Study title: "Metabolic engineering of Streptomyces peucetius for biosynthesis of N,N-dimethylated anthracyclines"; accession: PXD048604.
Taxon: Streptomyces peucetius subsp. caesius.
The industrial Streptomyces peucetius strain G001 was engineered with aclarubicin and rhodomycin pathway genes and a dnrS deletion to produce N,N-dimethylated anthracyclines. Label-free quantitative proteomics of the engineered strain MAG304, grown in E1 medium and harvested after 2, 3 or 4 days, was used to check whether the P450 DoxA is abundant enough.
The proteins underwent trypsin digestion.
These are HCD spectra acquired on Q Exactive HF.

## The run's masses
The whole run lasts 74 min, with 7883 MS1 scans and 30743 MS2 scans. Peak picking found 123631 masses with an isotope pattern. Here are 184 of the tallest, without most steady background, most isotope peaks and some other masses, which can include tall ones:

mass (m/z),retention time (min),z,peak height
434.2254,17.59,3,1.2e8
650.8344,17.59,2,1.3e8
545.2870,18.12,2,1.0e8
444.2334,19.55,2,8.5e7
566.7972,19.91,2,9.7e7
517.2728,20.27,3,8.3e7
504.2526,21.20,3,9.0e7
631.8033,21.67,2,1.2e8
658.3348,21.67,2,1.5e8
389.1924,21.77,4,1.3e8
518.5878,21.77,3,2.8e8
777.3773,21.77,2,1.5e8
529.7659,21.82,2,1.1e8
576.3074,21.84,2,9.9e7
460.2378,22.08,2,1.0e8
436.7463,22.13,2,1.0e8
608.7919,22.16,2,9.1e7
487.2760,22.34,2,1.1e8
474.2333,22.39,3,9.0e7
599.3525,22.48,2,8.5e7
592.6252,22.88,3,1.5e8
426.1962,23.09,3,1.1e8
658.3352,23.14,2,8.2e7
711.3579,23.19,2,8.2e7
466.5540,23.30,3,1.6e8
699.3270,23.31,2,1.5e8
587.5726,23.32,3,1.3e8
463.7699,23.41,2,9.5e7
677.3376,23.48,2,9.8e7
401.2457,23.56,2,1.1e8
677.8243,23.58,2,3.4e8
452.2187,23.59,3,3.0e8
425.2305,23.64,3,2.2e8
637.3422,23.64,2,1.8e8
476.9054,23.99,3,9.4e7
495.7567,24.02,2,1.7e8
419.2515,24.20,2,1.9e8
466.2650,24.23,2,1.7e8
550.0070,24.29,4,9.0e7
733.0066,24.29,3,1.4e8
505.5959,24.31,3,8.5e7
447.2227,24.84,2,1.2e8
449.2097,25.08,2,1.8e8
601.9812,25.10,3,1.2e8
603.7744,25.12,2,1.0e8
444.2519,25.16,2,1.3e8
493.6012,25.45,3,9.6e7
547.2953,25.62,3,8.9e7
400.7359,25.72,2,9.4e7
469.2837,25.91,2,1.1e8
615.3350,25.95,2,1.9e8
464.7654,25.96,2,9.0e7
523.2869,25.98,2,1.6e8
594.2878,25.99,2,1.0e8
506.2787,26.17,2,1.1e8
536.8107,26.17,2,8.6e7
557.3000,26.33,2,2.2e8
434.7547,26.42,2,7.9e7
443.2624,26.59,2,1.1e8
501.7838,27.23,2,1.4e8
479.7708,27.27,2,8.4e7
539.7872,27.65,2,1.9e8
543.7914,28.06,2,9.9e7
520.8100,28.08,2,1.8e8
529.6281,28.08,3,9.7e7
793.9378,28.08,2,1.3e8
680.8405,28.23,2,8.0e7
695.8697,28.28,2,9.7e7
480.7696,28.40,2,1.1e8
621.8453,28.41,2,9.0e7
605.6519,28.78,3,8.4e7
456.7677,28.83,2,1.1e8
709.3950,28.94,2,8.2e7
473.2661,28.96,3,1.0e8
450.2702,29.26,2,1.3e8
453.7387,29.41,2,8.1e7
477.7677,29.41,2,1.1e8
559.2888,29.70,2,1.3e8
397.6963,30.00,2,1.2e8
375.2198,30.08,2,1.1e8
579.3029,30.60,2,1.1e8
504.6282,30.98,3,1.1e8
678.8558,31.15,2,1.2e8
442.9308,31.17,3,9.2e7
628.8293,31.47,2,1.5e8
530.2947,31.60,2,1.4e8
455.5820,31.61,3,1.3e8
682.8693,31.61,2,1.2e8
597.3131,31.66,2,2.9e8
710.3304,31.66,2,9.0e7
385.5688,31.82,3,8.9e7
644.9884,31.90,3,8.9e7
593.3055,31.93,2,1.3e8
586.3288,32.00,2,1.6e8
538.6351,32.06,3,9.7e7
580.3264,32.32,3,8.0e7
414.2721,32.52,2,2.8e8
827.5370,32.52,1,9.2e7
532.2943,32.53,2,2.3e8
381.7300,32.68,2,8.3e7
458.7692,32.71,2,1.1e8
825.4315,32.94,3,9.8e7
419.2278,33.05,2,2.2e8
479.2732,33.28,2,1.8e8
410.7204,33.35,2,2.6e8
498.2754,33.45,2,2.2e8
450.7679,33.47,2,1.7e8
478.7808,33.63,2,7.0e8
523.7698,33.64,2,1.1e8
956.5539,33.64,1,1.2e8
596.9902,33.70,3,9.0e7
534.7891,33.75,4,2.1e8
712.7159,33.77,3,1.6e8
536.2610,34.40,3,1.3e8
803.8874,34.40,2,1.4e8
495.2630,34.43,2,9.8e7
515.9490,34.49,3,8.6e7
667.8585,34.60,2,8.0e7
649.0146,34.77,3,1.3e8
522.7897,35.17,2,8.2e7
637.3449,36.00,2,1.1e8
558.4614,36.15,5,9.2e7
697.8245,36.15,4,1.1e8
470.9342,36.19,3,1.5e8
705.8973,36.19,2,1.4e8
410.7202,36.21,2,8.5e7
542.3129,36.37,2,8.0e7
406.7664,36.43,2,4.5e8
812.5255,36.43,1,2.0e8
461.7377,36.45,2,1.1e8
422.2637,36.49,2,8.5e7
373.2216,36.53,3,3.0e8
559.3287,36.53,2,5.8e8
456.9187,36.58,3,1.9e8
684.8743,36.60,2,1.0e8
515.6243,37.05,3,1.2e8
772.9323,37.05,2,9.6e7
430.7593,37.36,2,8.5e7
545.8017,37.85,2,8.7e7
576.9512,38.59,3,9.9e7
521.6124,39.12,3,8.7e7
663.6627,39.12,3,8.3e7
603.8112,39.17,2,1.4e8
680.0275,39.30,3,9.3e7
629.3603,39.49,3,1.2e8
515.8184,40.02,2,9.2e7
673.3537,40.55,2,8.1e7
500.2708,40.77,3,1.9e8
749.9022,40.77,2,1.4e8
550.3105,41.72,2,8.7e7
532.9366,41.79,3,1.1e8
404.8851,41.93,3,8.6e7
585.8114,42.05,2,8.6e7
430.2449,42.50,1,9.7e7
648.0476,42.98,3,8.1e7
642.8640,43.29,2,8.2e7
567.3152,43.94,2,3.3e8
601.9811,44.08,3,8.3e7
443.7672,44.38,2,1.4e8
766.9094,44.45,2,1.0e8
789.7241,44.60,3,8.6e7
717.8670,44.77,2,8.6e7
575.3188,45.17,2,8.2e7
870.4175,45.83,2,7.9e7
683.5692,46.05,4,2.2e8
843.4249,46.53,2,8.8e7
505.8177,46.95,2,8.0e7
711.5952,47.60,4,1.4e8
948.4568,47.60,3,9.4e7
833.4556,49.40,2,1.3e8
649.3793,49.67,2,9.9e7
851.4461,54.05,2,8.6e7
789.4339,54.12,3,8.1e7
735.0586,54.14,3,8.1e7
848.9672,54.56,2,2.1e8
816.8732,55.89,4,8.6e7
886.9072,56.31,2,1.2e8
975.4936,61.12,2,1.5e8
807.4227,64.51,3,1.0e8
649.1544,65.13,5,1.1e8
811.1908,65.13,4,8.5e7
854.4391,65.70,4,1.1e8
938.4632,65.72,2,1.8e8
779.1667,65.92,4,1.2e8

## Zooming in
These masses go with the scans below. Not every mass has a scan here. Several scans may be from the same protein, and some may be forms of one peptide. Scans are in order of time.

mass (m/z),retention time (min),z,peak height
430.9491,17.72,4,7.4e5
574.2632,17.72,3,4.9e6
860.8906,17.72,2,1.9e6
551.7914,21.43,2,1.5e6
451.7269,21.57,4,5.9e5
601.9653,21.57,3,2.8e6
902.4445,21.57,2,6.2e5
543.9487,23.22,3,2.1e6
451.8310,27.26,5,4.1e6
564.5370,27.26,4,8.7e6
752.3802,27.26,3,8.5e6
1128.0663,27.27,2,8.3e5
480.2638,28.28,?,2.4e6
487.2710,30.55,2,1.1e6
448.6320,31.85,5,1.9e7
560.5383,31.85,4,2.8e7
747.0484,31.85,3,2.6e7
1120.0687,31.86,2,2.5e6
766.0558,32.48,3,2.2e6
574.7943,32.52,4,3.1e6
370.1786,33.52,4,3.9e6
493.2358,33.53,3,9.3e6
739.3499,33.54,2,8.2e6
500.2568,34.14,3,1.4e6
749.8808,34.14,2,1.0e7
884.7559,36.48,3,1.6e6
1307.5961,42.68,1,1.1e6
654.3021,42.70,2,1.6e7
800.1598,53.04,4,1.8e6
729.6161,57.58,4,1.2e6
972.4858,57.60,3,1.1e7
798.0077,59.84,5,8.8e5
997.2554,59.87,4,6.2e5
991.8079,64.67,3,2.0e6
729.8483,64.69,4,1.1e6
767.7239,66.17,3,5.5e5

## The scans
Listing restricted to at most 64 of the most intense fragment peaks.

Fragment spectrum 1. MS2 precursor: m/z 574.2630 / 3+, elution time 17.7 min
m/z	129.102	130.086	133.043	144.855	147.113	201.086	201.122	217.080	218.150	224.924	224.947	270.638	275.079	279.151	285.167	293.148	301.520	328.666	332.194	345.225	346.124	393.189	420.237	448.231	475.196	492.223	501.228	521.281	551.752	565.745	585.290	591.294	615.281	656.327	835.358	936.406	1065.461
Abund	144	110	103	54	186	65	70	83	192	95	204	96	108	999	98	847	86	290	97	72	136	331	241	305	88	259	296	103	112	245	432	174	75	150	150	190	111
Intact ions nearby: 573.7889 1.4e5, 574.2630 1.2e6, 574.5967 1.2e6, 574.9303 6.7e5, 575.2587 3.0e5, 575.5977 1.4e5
Top candidate: RQYHAETDEVC(cam)NAK (0.99)
Fragment assignments: 293.15 b4++, 585.29 b4, 393.19 b6++, 448.23 b3, 501.23 b8++, 328.67 b5++, 492.22 y4, 565.75 b9++, 420.24 a3, 218.15 y2, 936.41 y8, 147.11 y1, 591.29 y5, 835.36 y7, 656.33 b5, 129.10 y1-H2O, 346.12 internal ETD, 1065.46 y9, 130.09 y1-NH3, 275.08 internal C(cam)N, 133.04 imm. C(cam), 285.17 b2, 332.19 y3, 475.20 y4-NH3, 217.08 internal TD, 615.28 b10++, 201.12 y2-NH3, 201.09 internal AE

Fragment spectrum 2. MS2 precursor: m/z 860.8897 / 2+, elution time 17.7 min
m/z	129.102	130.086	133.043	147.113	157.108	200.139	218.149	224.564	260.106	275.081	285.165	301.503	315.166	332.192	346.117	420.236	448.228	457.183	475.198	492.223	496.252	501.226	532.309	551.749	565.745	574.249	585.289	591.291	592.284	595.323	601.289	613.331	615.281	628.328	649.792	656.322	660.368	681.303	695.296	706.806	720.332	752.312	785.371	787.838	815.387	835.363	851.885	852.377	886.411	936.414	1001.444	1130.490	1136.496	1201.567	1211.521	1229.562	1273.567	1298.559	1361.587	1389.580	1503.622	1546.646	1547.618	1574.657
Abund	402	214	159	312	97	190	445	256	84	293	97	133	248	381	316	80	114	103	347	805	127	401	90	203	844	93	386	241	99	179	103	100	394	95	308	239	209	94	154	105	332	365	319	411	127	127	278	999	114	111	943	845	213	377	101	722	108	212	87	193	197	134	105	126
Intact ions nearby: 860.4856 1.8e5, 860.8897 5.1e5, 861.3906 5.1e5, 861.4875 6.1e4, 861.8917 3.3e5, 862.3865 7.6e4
Same neutral mass as scan 1, at another charge and at about the same time. Shared peaks include that scan's b10++, y1, y2, y3, y4, y5, y7 and y8.
Top candidate: RQYHAETDEVC(cam)NAK (0.99)
Fragment assignments: 852.38 precursor-NH3++, 1001.44 b8, 1130.49 b9, 565.75 b9++, 492.22 y4, 1229.56 b10, 218.15 y2, 787.84 b13++, 129.10 y1-H2O, 501.23 b8++, 615.28 b10++, 585.29 b4, 332.19 y3, 752.31 b12++, 475.20 y4-NH3, 720.33 y6, 785.37 b6, 346.12 internal C(cam)NA, 147.11 y1, 275.08 internal C(cam)N, 851.89 precursor-H2O++, 315.17 y3-NH3, 591.29 y5, 656.32 b5, 130.09 y1-NH3, 1136.50 y10, 1503.62 b12, 1389.58 b11, 200.14 y2-H2O, 133.04 imm. C(cam), 695.30 b11++, 1546.65 y13-H2O, 835.36 y7, 1574.66 b13, 886.41 b7, 448.23 b3, 936.41 y8, 1273.57 y11, 1547.62 y13-NH3, 1211.52 b10-H2O, 285.17 b2, 628.33 a5, 1361.59 a11, 260.11 internal VC(cam), 420.24 a3

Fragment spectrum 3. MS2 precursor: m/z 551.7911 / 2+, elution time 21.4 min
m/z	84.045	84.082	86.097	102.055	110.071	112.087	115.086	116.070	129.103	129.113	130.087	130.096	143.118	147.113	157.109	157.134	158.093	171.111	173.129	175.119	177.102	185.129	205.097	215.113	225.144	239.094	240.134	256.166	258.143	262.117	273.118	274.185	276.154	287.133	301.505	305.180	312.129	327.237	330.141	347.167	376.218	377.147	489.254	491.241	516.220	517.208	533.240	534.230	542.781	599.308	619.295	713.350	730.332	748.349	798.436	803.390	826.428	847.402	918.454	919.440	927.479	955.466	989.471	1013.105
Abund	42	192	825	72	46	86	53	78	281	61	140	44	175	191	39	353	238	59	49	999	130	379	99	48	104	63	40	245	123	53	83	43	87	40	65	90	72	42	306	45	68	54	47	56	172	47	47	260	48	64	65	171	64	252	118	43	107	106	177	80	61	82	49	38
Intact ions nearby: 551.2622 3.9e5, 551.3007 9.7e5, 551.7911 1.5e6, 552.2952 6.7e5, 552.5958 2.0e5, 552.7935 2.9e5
Top candidate: IAAVEQDATGK (0.99)
Fragment assignments: 86.10 imm. L/I, 185.13 b2, 157.13 a2, 129.10 y1-H2O, 748.35 y7, 256.17 b3, 84.08 imm. K-NH3, 147.11 y1, 918.45 y9, 130.09 y1-NH3, 847.40 y8, 305.18 y3, 102.06 imm. E, 376.22 y4, 619.30 y6, 730.33 y7-H2O, 491.24 y5, 989.47 y10, 542.78 precursor-H2O++, 84.05 imm. E-H2O

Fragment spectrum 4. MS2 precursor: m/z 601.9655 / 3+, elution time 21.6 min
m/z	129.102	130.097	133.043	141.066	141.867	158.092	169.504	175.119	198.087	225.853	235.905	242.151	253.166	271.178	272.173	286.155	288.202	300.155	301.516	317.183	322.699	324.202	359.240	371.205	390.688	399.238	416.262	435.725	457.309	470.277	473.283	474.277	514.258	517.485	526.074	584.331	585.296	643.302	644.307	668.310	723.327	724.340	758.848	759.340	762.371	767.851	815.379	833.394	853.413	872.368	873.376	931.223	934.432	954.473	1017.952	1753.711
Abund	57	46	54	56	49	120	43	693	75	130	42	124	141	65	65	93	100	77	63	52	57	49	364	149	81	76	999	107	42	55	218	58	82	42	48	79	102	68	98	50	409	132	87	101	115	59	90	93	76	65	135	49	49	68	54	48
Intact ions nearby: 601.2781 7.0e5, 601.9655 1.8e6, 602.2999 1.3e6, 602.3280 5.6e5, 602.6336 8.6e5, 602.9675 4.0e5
Top candidate: LRAERDETAC(cam)QDALR (0.99)
Fragment assignments: 175.12 y1, 723.33 b12++, 359.24 y3, 371.21 b6++, 253.17 b2-NH3, 158.09 y1-NH3, 435.73 b7++, 585.30 y5-NH3, 759.34 y13-NH3++, 288.20 y2, 833.39 y7, 758.85 b13++, 300.16 internal DAL, 853.41 b7-NH3, 954.47 b8-NH3, 271.18 y2-NH3, 767.85 y13++, 470.28 b4, 133.04 imm. C(cam), 324.20 b3-NH3

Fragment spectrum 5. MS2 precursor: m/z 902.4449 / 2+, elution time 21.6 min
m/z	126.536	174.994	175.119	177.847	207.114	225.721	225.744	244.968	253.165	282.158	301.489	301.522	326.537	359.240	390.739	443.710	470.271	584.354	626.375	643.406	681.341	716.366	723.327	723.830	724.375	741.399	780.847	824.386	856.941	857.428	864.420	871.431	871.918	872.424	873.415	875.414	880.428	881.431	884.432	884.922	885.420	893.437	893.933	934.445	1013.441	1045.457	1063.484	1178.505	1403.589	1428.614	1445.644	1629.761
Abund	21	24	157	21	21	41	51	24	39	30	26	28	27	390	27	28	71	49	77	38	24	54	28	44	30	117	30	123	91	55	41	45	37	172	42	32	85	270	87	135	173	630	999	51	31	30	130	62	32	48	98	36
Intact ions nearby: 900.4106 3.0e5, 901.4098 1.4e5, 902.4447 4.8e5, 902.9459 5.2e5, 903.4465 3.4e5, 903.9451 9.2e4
The same neutral mass as scan 4, in a different charge state and at about the same time. The peaks in common include scan 4's b4, b12++, y1 and y3.
Top candidate: LRAERDETAC(cam)QDALR (0.90)
Fragment assignments: 893.93 precursor-NH3++, 893.44 precursor-H2O++, 359.24 y3, 175.12 y1, 1063.48 y9, 741.40 b6, 1445.64 b12, 626.38 b5, 470.27 b4, 1178.51 y10, 934.45 y8, 1428.61 b12-NH3, 723.83 b12++ M+1, 253.17 b2-NH3, 1629.76 b14, 724.38 b6-NH3, 723.33 b12++

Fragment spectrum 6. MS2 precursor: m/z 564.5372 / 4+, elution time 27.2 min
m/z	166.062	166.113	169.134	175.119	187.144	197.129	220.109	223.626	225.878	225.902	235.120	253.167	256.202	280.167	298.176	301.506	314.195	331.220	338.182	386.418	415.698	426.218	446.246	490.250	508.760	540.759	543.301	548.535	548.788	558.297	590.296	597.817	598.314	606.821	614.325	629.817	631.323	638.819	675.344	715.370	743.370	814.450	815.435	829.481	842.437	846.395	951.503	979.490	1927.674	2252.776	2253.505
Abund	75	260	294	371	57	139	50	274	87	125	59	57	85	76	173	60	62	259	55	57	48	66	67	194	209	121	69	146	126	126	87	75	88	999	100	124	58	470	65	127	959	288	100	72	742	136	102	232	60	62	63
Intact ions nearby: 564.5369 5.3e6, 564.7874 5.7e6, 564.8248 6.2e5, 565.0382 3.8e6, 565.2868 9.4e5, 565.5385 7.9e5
Top candidate: LRESGAEVHPVTLTGM(ox)DDRR (0.99)
Fragment assignments: 606.82 y11-CH4SO++, 743.37 b7, 842.44 b8, 638.82 y11++, 175.12 y1, 169.13 internal PV-CO, 223.63 y3++, 166.11 y2++, 331.22 y2, 979.49 b9, 508.76 y9-CH4SO++, 490.25 b9++, 298.18 internal PVT, 548.54 precursor-CH4SO++++, 197.13 internal PV, 715.37 a7, 548.79 precursor-CH4SO++++ M+1, 558.30 y10-CH4SO++, 629.82 y11-H2O++, 540.76 y9++, 951.50 a9, 614.33 b6, 590.30 y10++, 280.17 internal PVT-H2O, 446.25 y3, 314.20 y2-NH3, 235.12 b4-NH3++, 253.17 b2-NH3

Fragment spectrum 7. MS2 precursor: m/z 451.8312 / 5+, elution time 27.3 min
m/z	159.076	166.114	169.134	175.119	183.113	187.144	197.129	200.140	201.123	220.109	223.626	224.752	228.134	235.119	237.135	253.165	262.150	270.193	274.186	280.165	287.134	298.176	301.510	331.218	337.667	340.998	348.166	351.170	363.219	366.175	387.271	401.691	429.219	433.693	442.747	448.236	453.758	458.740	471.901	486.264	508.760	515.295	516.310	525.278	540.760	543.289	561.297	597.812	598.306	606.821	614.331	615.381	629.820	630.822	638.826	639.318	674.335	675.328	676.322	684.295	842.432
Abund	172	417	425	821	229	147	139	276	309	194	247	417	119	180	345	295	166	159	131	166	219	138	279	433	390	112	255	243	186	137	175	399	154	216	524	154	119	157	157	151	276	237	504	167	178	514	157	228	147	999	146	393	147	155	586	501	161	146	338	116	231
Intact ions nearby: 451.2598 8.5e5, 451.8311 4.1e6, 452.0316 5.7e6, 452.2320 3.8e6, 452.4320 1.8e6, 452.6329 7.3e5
Same neutral mass as scan 6, at another charge and at about the same time. The peaks in common include scan 6's b6, b8, y1, y2, y2++, y3++ and y9++.
Top candidate: LRESGAEVHPVTLTGM(ox)DDRR (0.99)
Fragment assignments: 175.12 y1, 638.83 b12++, 543.29 b5, 331.22 y2, 166.11 y2++, 401.69 y7-CH4SO++, 253.17 b2-NH3, 508.76 y9-CH4SO++, 348.17 internal EVH-H2O, 223.63 y3++, 515.30 a5, 842.43 b8, 433.69 y7++, 540.76 y9++, 525.28 b5-H2O, 280.17 internal PVT-H2O, 270.19 b2, 471.90 y12+++, 429.22 y3-NH3, 448.24 precursor-H2O^5, 486.26 b4, 629.82 b12-H2O++, 614.33 b6, 298.18 internal PVT, 366.18 internal EVH

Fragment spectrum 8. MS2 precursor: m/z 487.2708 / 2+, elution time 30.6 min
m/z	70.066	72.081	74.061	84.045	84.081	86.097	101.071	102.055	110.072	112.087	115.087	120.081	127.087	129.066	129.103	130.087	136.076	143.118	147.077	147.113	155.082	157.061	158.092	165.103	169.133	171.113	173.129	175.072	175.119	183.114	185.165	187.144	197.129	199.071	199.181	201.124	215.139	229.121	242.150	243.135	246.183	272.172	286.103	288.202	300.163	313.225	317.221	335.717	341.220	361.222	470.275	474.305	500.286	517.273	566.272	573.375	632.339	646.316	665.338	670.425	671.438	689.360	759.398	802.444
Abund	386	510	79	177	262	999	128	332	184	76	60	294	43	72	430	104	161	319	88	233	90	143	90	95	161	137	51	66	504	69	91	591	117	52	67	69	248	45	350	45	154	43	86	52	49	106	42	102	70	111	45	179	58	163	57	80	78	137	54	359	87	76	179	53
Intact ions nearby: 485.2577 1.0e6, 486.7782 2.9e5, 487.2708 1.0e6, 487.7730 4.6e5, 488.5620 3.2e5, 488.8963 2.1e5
Top candidate: TLLEAEAAR (0.75)
Fragment assignments: 86.10 imm. L/I, 187.14 a2, 175.12 y1, 102.06 imm. E, 215.14 b2, 759.40 y7, 84.05 imm. E-H2O, 517.27 y5, 646.32 y6, 197.13 b2-H2O, 158.09 y1-NH3, 74.06 a1, 112.09 imm. R-NH3

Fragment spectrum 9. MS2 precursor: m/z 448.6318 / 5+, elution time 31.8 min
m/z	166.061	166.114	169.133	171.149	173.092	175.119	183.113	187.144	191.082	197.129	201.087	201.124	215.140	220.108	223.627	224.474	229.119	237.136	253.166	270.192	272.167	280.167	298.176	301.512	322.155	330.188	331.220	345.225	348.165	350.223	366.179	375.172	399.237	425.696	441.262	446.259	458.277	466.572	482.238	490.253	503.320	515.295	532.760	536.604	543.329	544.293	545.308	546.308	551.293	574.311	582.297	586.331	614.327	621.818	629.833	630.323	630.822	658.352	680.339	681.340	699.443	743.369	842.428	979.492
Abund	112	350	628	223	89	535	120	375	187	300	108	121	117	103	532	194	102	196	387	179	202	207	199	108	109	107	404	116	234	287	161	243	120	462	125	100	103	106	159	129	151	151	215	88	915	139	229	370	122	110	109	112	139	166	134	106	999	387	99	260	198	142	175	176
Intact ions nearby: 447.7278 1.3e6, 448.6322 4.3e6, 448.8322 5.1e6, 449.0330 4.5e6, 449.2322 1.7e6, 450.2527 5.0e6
Compared with scan 7, the neutral mass is about 16.00 Da lighter. Shared peaks include that scan's b2, b6, y1, y2, y2++ and y3++. Moved by the same mass, divided by the ion's charge: that scan's y7++ to 425.70, y9++ to 532.76, y12+++ to 466.57.
Top candidate: LRESGAEVHPVTLTGMDDRR (0.99)
Fragment assignments: 630.82 y11++, 169.13 internal PV-CO, 175.12 y1, 223.63 y3++, 425.70 y7++, 331.22 y2, 253.17 b2-NH3, 187.14 internal TL-CO, 166.11 y2++, 197.13 internal PV, 375.17 y6++, 348.17 internal EVH-H2O, 532.76 y9++, 280.17 internal PVT-H2O, 298.18 internal PVT, 237.14 internal VH, 270.19 b2, 979.49 b9, 621.82 y11-H2O++, 366.18 internal EVH, 482.24 y8++, 743.37 b7, 614.33 b6, 629.83 b12-H2O++, 490.25 b9++, 201.12 internal VT, 183.11 internal VT-H2O, 399.24 b3, 215.14 internal TL, 586.33 a6, 582.30 y10++, 201.09 internal AE, 466.57 y12+++, 630.32 b12-NH3++, 229.12 internal EV, 173.09 internal AE-CO

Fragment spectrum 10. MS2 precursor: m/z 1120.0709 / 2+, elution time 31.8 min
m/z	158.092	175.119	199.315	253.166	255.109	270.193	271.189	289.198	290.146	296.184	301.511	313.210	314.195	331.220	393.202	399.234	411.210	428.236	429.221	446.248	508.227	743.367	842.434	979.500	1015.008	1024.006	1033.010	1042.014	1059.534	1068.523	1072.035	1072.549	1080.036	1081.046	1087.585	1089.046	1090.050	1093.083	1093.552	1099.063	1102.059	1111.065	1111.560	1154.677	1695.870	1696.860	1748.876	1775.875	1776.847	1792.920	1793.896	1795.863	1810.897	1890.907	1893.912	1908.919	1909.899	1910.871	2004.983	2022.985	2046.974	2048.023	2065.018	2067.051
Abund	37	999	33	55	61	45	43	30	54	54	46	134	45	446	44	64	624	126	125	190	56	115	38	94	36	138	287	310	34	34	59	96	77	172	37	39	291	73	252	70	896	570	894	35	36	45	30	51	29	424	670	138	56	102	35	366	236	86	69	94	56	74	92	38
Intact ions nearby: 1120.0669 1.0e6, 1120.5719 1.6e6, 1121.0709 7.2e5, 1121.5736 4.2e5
The same neutral mass as scan 9, at another charge and at about the same time. Recurring here: scan 9's b2, b3, b7, b9, y1 and y2.
Top candidate: LRESGAEVHPVTLTGMDDRR (0.90)
Fragment assignments: 175.12 y1, 1111.56 precursor-NH3++, 1793.90 b17, 1111.07 precursor-H2O++, 331.22 y2, 1908.92 b18, 1033.01 b19++, 446.25 y3, 1024.01 b19-H2O++, 313.21 y2-H2O, 428.24 y3-H2O, 429.22 y3-NH3, 743.37 b7, 1890.91 b18-H2O, 979.50 b9, 2065.02 b19, 399.23 b3, 253.17 b2-NH3, 1775.88 b17-H2O, 1696.86 y15, 314.20 y2-NH3, 270.19 b2, 842.43 b8, 158.09 y1-NH3, 1059.53 b10-NH3, 1776.85 b17-NH3

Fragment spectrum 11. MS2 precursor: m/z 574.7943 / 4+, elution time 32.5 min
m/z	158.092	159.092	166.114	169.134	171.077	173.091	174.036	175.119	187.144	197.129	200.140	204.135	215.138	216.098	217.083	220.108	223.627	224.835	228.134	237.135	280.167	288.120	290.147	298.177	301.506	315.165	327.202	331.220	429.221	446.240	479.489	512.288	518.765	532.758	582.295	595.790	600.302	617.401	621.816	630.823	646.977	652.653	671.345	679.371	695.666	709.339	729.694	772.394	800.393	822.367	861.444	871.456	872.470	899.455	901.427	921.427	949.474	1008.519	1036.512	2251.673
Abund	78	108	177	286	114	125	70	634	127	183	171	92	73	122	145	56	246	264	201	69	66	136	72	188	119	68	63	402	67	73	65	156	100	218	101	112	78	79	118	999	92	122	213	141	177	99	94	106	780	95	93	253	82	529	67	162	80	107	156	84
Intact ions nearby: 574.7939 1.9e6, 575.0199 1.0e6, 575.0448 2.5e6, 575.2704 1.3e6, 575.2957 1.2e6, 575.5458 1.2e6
Relative to scan 10, this peptide measures about 57.02 Da heavier. The peaks in common include scan 10's y1, y2 and y3. Shifted by that mass: that scan's b7 to 800.39, b8 to 899.46, b9 to 1036.51.
Top candidate: (cam)-LRESGAEVHPVTLTGMDDRR (0.70)
Fragment assignments: 630.82 y11++, 800.39 b7, 175.12 y1, 899.46 b8, 331.22 y2, 169.13 internal PV-CO, 871.46 a8, 223.63 y3++, 532.76 y9++, 671.35 b6, 298.18 internal PVT, 197.13 internal PV, 166.11 y2++, 1036.51 b9, 217.08 internal ES, 187.14 internal TL-CO, 216.10 internal SGA, 621.82 y11-H2O++, 1008.52 a9, 772.39 a7, 582.30 y10++, 518.77 b9++, 709.34 y19+++, 600.30 b5, 158.09 y1-NH3, 446.24 y3, 215.14 internal TL, 237.14 internal VH, 429.22 y3-NH3, 280.17 internal PVT-H2O

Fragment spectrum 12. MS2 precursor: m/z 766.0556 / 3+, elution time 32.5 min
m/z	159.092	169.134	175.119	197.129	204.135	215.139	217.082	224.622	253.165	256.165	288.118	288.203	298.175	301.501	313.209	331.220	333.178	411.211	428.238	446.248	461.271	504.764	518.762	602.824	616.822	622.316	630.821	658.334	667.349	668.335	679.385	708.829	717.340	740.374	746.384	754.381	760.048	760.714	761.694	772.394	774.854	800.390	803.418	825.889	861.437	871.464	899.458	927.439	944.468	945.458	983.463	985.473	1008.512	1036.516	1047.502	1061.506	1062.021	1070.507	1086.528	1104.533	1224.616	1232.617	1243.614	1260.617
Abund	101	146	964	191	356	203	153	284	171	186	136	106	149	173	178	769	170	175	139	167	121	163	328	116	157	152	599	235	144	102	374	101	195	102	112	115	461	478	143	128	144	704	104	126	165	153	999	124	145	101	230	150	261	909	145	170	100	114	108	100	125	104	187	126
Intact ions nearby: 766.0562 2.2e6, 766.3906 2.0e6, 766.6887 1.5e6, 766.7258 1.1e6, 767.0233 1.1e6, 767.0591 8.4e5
Top candidate: unassigned

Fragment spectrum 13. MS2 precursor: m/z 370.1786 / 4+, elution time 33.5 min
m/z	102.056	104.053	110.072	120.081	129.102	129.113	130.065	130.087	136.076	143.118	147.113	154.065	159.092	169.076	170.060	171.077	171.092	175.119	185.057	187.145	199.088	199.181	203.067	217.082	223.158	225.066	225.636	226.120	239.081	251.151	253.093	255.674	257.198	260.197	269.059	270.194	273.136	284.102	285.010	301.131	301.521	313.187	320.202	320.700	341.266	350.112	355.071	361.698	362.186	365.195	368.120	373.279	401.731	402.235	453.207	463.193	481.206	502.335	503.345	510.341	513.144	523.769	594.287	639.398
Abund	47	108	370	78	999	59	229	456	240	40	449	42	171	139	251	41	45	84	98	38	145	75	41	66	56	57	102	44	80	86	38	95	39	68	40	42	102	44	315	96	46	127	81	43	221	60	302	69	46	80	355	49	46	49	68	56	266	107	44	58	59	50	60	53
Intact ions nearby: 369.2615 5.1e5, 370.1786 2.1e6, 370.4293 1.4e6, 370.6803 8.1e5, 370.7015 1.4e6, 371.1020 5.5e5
Top candidate: NWMDEYHGGLKK (0.99)
Fragment assignments: 129.10 y1-H2O, 130.09 y1-NH3, 147.11 y1, 110.07 imm. H, 136.08 imm. Y, 159.09 imm. W, 104.05 imm. M, 502.34 y5, 273.14 a2, 301.13 b2, 320.20 y6++, 365.20 internal HGGL, 223.16 y4++, 639.40 y6, 523.77 y9++, 102.06 imm. E, 401.73 y7++, 284.10 b2-NH3, 257.20 y2-H2O

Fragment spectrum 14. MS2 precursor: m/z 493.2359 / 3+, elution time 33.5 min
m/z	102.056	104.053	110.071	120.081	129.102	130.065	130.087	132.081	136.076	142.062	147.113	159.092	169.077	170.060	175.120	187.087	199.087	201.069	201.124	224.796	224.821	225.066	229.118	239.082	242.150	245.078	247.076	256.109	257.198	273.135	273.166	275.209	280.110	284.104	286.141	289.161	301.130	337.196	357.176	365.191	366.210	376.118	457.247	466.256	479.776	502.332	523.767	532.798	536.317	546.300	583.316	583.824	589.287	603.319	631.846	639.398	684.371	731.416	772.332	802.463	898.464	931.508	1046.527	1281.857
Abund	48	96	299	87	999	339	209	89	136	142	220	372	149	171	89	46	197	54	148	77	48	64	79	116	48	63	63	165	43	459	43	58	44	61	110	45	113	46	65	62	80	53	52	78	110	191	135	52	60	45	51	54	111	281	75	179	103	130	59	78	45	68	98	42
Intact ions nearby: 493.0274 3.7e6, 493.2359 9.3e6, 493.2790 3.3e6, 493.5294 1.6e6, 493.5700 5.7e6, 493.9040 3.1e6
The same neutral mass as scan 13, in a different charge state and at about the same time. Shared peaks include that scan's b2, y1, y5, y6 and y9++.
Top candidate: NWMDEYHGGLKK (0.98)
Fragment assignments: 129.10 y1-H2O, 273.14 a2, 159.09 imm. W, 110.07 imm. H, 147.11 y1, 130.09 y1-NH3, 502.33 y5, 639.40 y6, 136.08 imm. Y, 523.77 y9++, 301.13 b2, 589.29 y10++, 1046.53 y9, 104.05 imm. M, 466.26 y8++, 802.46 y7, 931.51 y8, 365.19 internal HGGL, 284.10 b2-NH3, 275.21 y2, 376.12 internal MDE, 457.25 y8-H2O++, 102.06 imm. E, 257.20 y2-H2O
Likely co-fragmented peptide: KLAAENGVDLGAVKGTGVGGR, 4+, precursor 493.03. Ions: 175.12 y1, 289.16 y3, 546.30 y6, 603.32 y7, 684.37 b7, 731.42 y8, 898.46 b9

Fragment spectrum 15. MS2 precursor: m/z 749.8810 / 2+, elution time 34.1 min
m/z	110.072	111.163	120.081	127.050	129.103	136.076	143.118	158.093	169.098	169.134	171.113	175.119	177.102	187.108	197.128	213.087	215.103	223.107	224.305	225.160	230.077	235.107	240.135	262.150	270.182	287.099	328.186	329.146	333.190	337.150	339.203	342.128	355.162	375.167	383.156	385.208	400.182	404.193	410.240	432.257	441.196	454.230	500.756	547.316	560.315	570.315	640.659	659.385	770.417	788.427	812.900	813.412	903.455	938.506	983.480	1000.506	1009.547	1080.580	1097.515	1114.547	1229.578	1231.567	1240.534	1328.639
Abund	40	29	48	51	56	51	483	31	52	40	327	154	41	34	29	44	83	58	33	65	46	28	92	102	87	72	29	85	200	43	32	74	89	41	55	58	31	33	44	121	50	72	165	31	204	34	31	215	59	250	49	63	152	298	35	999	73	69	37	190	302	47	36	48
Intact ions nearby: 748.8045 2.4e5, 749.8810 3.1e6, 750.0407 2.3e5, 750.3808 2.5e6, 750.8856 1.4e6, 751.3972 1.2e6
Top candidate: GIVDNPDEVQVASR (0.99)
Fragment assignments: 1000.51 y9, 143.12 a2, 171.11 b2, 1229.58 y11, 788.43 y7, 659.39 y6, 560.32 y5, 333.19 y3, 1114.55 y10, 500.76 y9++, 175.12 y1, 903.46 y8, 432.26 y4, 262.15 y2, 270.18 b3, 329.15 internal VDN, 215.10 internal VD, 342.13 internal PDE, 770.42 y7-H2O, 385.21 b4, 441.20 internal PDEV, 1328.64 y12, 230.08 internal DN, 213.09 internal PD, 1097.52 y10-NH3, 983.48 y9-NH3, 187.11 internal VD-CO, 158.09 y1-NH3, 328.19 internal IVD

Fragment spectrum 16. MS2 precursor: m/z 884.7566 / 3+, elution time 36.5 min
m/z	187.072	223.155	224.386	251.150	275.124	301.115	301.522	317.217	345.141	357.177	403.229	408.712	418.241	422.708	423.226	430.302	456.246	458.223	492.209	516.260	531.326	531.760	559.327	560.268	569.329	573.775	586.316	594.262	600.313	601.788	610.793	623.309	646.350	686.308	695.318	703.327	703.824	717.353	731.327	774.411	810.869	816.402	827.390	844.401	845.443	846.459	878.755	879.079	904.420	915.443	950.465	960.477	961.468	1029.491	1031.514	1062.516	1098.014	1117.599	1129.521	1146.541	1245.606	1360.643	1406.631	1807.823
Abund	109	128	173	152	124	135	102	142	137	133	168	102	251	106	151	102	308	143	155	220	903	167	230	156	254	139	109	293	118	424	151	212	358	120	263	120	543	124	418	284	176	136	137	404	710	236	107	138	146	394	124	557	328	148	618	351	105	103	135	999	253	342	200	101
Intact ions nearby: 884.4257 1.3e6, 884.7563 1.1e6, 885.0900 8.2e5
Top candidate: NGEGVHHIAFGTADVDADAQDIRDK with an M+1 precursor (0.90)
Fragment assignments: 1146.54 y10, 531.33 y4, 845.44 y7, 1031.51 y9, 960.48 y8, 703.82 b14++, 601.79 b12-H2O++, 731.33 b7, 844.40 b8, 915.44 b9, 646.35 y5, 1062.52 b10, 1360.64 y12, 594.26 b6, 774.41 y6, 695.32 b14-NH3++, 1245.61 y11, 418.24 y3, 516.26 y9++, 623.31 y11++, 1406.63 b14, 810.87 b16++, 531.76 b10++, 560.27 b11++, 251.15 internal HI, 610.79 b12++, 423.23 y7++, 1029.49 y19++, 904.42 y17++, 458.22 b9++, 573.78 y10++, 827.39 b8-NH3, 345.14 internal GTAD, 301.12 b3, 1129.52 y10-NH3, 357.18 internal QDI, 223.16 internal HI-CO, 275.12 internal HH, 703.33 a7, 187.07 internal GE, 878.76 precursor-NH3+++, 422.71 b8++, 1098.01 y20++, 1807.82 y17

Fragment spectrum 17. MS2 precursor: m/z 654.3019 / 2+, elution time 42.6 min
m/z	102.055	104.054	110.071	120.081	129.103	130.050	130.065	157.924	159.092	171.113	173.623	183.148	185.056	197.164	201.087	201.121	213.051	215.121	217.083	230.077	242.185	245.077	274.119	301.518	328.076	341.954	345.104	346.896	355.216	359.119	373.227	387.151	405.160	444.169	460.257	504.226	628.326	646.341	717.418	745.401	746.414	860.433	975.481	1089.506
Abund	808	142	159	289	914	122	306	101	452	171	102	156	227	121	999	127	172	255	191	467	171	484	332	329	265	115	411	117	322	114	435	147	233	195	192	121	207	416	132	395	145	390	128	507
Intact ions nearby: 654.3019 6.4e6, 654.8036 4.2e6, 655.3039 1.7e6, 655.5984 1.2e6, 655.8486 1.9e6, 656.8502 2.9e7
Top candidate: KLMSWVDNDEA (0.99)
Fragment assignments: 201.09 y2-H2O, 102.06 imm. E, 1089.51 b9, 159.09 imm. W, 373.23 b3, 646.34 b5, 345.10 internal DND, 745.40 b6, 860.43 b7, 355.22 b3-H2O, 405.16 internal MSW, 628.33 b5-H2O, 444.17 internal VDND, 460.26 b4, 242.19 b2, 387.15 internal MSW-H2O, 104.05 imm. M, 504.23 internal MSWV, 359.12 internal NDE

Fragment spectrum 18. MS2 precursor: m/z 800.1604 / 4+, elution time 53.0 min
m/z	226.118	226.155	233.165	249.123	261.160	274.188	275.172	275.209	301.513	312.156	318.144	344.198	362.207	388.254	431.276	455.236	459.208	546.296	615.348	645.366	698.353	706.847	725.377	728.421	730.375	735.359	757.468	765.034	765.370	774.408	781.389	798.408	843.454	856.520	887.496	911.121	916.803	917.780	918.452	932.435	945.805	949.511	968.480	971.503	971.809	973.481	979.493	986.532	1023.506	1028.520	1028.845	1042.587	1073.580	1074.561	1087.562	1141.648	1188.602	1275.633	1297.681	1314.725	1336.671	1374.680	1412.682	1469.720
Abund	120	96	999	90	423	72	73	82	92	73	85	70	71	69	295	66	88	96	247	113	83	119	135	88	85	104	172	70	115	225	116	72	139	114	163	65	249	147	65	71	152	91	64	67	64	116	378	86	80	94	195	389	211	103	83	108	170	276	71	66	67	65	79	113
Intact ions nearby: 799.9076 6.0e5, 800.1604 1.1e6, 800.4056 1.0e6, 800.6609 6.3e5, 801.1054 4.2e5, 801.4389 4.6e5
Top candidate: IFTSPEELRAGVGEQLGHSDWLEVDQKR with an M+1 precursor (0.99)
Fragment assignments: 233.17 a2, 261.16 b2, 979.49 y26+++, 431.28 y3, 1275.63 y10, 916.80 y24+++, 774.41 y6, 1073.58 b9, 1188.60 y9, 887.50 y7, 945.81 y25+++, 706.85 y11++, 645.37 y5, 1469.72 y12, 735.36 y12++, 546.30 b5, 1028.52 y27+++, 249.12 internal FT, 1412.68 y11, 798.41 y21+++, 362.21 b3, 344.20 b3-H2O, 1374.68 y24++

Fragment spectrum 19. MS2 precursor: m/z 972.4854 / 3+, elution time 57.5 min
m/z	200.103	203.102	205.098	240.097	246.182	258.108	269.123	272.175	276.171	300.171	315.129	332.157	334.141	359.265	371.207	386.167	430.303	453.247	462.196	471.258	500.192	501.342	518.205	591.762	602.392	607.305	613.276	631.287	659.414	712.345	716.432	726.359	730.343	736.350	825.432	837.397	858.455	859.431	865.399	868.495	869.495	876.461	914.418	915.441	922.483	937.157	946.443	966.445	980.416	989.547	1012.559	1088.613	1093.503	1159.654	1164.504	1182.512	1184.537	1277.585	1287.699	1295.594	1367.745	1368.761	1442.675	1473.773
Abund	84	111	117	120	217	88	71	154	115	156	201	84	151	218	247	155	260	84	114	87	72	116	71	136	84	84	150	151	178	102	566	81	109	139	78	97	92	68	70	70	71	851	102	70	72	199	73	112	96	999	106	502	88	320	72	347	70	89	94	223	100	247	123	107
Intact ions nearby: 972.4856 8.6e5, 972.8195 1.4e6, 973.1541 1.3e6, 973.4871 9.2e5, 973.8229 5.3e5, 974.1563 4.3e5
Top candidate: TTFKEETETDLFGEQAVLC(cam)GGTAALVK (0.99)
Fragment assignments: 989.55 y10, 876.46 y9, 716.43 y8, 1088.61 y11, 1182.51 b10, 1159.65 y12, 430.30 y4, 1295.59 b11, 359.27 y3, 246.18 y2, 315.13 internal GEQ, 659.41 y7, 386.17 internal GEQA, 334.14 internal FGE, 736.35 b6, 591.76 b10++, 1442.68 b12, 240.10 internal EQ-H2O, 205.10 internal FG, 501.34 y5, 276.17 internal FK, 462.20 internal FGEQ, 966.45 b8, 203.10 b2, 1473.77 y15, 914.42 b16++, 837.40 b7, 1287.70 y13, 858.46 y9-H2O, 1277.59 b11-H2O, 258.11 internal EQ, 602.39 y6, 200.10 internal QA, 607.31 b5, 332.16 b3-H2O, 1164.50 b10-H2O, 859.43 y9-NH3

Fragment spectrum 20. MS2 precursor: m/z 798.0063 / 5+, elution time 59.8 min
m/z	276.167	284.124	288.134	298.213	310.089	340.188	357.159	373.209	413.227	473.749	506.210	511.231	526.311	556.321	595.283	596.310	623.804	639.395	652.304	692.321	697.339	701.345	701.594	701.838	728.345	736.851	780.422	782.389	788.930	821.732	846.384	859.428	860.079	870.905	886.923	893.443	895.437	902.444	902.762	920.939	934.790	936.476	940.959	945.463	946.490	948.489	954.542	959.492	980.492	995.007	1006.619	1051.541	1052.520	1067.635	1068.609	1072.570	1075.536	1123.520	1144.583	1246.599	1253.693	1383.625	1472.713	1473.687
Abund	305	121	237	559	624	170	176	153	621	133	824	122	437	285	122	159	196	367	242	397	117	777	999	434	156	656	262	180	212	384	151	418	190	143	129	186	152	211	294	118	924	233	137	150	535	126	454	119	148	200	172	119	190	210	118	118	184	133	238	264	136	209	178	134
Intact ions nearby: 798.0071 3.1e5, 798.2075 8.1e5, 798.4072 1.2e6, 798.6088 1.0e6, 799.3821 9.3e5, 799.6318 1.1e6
Top candidate: LLALGARPVDVGQTGTENWHVLADPEGNEFC(cam)LLHTR (0.90)
Fragment assignments: 736.85 y12++, 413.23 y3, 298.21 b3, 946.49 y7, 526.31 y4, 639.40 y5, 276.17 y2, 1246.60 y10, 623.80 y10++, 1075.54 y8, 782.39 y6-NH3, 1472.71 y12, 728.35 y12-NH3++, 473.75 y7++, 284.12 internal ADP

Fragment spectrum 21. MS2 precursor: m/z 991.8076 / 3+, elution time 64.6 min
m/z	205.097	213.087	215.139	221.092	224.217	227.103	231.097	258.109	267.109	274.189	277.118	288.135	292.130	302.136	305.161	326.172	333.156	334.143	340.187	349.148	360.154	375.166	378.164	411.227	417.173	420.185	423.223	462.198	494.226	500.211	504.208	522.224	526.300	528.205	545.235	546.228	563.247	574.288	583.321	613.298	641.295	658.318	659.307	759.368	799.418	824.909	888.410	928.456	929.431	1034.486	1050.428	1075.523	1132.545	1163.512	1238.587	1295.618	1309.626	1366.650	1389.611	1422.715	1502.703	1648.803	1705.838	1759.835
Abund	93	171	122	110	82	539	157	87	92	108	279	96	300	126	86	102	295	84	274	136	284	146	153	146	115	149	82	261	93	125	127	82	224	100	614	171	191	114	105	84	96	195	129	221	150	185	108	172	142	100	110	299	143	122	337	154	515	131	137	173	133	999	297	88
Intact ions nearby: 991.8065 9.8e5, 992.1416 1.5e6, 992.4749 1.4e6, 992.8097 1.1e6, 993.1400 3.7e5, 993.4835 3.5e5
Top candidate: (cam)-AGFETLTEAGYQPEIAYFEC(cam)LHELK (0.75)
Fragment assignments: 1648.80 y13, 545.24 b5-H2O, 227.10 internal PE, 1309.63 y10, 1238.59 y9, 292.13 internal YQ, 1075.52 y8, 333.16 b3, 360.15 internal FET-H2O, 277.12 internal FE, 340.19 internal PEI, 462.20 b4, 526.30 y4, 759.37 b7-H2O, 658.32 b6-H2O, 563.25 b5, 824.91 y13++, 1422.72 y11, 928.46 y7, 213.09 internal ET-H2O, 231.10 internal ET, 378.16 internal FET, 799.42 y6, 420.19 internal AGYQ, 411.23 internal PEIA, 349.15 internal GYQ, 302.14 internal TEA, 215.14 internal TL, 574.29 internal PEIAY, 221.09 internal GY, 888.41 b8-H2O, 1034.49 b10, 205.10 internal GF, 267.11 internal HE, 1759.84 y14-NH3, 258.11 internal EAG, 305.16 a3, 334.14 internal GFE

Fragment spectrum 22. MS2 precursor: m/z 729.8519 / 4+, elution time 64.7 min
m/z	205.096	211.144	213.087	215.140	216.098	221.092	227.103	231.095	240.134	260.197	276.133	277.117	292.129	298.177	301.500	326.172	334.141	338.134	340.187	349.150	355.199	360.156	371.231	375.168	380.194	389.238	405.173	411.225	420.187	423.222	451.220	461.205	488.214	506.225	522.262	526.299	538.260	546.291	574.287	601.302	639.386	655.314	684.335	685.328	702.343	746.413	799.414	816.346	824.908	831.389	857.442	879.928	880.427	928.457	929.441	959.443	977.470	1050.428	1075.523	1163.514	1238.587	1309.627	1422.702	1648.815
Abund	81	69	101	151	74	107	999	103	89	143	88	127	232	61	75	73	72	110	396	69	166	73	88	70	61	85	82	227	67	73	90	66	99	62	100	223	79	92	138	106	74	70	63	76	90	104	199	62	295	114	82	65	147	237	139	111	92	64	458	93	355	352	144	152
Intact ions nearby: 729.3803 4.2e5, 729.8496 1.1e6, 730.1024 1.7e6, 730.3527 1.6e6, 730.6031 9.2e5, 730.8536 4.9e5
Top candidate: AGFETLTEAGYQPEIAYFEC(cam)LHELK (0.99)
Fragment assignments: 227.10 internal PE, 1075.52 y8, 340.19 internal PEI, 1238.59 y9, 1309.63 y10, 824.91 y13++, 928.46 y7, 292.13 internal YQ, 411.23 internal PEIA, 526.30 y4, 799.41 y6, 1648.82 y13, 215.14 internal TL, 880.43 y14-NH3++, 1422.70 y11, 260.20 y2, 574.29 internal PEIAY, 277.12 internal FE, 831.39 b8-H2O, 959.44 b10-H2O, 221.09 internal GY, 601.30 b6-H2O, 488.21 b5-H2O, 977.47 b10, 702.34 b7-H2O, 371.23 y3-H2O, 276.13 b3, 389.24 y3, 405.17 b4, 205.10 internal GF, 538.26 y8++, 639.39 y5, 334.14 internal GFE, 655.31 y10++, 349.15 internal GYQ, 420.19 internal AGYQ, 879.93 y14-H2O++, 506.23 b5, 380.19 internal LHE

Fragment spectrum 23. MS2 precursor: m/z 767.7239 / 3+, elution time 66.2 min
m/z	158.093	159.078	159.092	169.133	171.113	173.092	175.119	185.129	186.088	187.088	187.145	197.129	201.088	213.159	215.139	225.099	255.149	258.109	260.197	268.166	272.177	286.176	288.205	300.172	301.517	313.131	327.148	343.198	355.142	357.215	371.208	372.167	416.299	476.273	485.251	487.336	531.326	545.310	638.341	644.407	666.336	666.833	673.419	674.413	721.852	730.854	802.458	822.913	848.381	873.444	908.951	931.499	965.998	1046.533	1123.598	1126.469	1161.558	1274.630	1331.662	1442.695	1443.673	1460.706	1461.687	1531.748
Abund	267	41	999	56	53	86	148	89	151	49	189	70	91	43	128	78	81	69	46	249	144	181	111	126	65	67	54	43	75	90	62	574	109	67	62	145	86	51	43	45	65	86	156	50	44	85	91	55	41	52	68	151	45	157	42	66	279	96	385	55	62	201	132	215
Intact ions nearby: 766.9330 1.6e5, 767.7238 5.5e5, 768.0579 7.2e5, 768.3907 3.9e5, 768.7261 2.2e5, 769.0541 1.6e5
Top candidate: NAWLATLAEGLDDEEWAKLR (0.99)
Fragment assignments: 159.09 imm. W, 372.17 b3, 1331.66 y11, 1161.56 y9, 158.09 a2, 268.17 internal LAT-H2O, 1531.75 y13, 1460.71 y12, 187.15 internal TL-CO, 286.18 internal LAT, 1046.53 y8, 673.42 y5, 931.50 y7, 186.09 b2, 175.12 y1, 487.34 y4, 272.18 internal WL-CO, 215.14 internal TL, 300.17 internal WL, 288.21 y2, 416.30 y3, 1274.63 y10, 802.46 y6, 201.09 internal AE, 357.22 internal ATLA, 185.13 internal LA, 173.09 internal AT, 666.83 y11++ M+1, 730.85 y12++, 355.14 b3-NH3, 197.13 internal TL-H2O, 258.11 internal AEG, 908.95 y16++, 666.34 y11++, 485.25 b4, 371.21 internal AWL, 1443.67 y12-NH3, 822.91 y14++, 1442.70 y12-H2O, 171.11 internal GL, 873.44 y15++, 721.85 y12-H2O++

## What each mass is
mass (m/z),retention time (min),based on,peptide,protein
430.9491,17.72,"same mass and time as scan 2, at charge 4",RQYHAETDEVC(cam)NAK,-
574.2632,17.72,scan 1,RQYHAETDEVC(cam)NAK,-
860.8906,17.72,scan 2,RQYHAETDEVC(cam)NAK,-
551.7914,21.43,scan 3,IAAVEQDATGK,ilvC
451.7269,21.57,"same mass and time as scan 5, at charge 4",LRAERDETAC(cam)QDALR,-
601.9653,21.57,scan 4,LRAERDETAC(cam)QDALR,-
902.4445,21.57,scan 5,LRAERDETAC(cam)QDALR,-
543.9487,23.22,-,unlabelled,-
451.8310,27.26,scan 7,LRESGAEVHPVTLTGM(ox)DDRR,-
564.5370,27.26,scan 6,LRESGAEVHPVTLTGM(ox)DDRR,-
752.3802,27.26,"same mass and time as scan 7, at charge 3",LRESGAEVHPVTLTGM(ox)DDRR,-
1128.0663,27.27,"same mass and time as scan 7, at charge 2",LRESGAEVHPVTLTGM(ox)DDRR,-
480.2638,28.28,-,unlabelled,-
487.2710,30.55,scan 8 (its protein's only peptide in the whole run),TLLEAEAAR (uncertain),"GntR family transcriptional regulator (A0ABY6IEV4), if the peptide is right (rests on one peptide)"
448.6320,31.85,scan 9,LRESGAEVHPVTLTGMDDRR,-
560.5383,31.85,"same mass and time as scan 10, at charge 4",LRESGAEVHPVTLTGMDDRR,-
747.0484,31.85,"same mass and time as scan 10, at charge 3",LRESGAEVHPVTLTGMDDRR,-
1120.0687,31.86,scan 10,LRESGAEVHPVTLTGMDDRR,-
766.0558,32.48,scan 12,unlabelled,-
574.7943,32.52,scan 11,(cam)-LRESGAEVHPVTLTGMDDRR (uncertain),-
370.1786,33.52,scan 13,NWMDEYHGGLKK,ilvC
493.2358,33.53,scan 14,NWMDEYHGGLKK,ilvC
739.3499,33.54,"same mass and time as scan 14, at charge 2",NWMDEYHGGLKK,ilvC
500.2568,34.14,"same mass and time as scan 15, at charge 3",GIVDNPDEVQVASR,-
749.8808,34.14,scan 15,GIVDNPDEVQVASR,-
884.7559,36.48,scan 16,NGEGVHHIAFGTADVDADAQDIRDK with an M+1 precursor,mce
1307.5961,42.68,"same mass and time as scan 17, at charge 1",KLMSWVDNDEA,ilvC
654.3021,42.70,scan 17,KLMSWVDNDEA,ilvC
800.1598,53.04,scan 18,IFTSPEELRAGVGEQLGHSDWLEVDQKR with an M+1 precursor,-
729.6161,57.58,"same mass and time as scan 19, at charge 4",TTFKEETETDLFGEQAVLC(cam)GGTAALVK,ilvC
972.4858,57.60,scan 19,TTFKEETETDLFGEQAVLC(cam)GGTAALVK,ilvC
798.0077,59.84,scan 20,LLALGARPVDVGQTGTENWHVLADPEGNEFC(cam)LLHTR,-
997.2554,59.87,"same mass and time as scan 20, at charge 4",LLALGARPVDVGQTGTENWHVLADPEGNEFC(cam)LLHTR,-
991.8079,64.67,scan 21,(cam)-AGFETLTEAGYQPEIAYFEC(cam)LHELK (uncertain),"ilvC, if the peptide is right"
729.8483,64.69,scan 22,AGFETLTEAGYQPEIAYFEC(cam)LHELK,ilvC
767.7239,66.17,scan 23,NAWLATLAEGLDDEEWAKLR,-

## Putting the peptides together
- Scans 3, 13, 14, 17, 19 and 22: 5 peptides of Ketol-acid reductoisomerase (NADP(+)) (ilvC, A0ABY6IF96). These scans cover residues 167-177, 199-250, 307-318 and 340-350 of its 350 residues. Scan 21 may belong here too.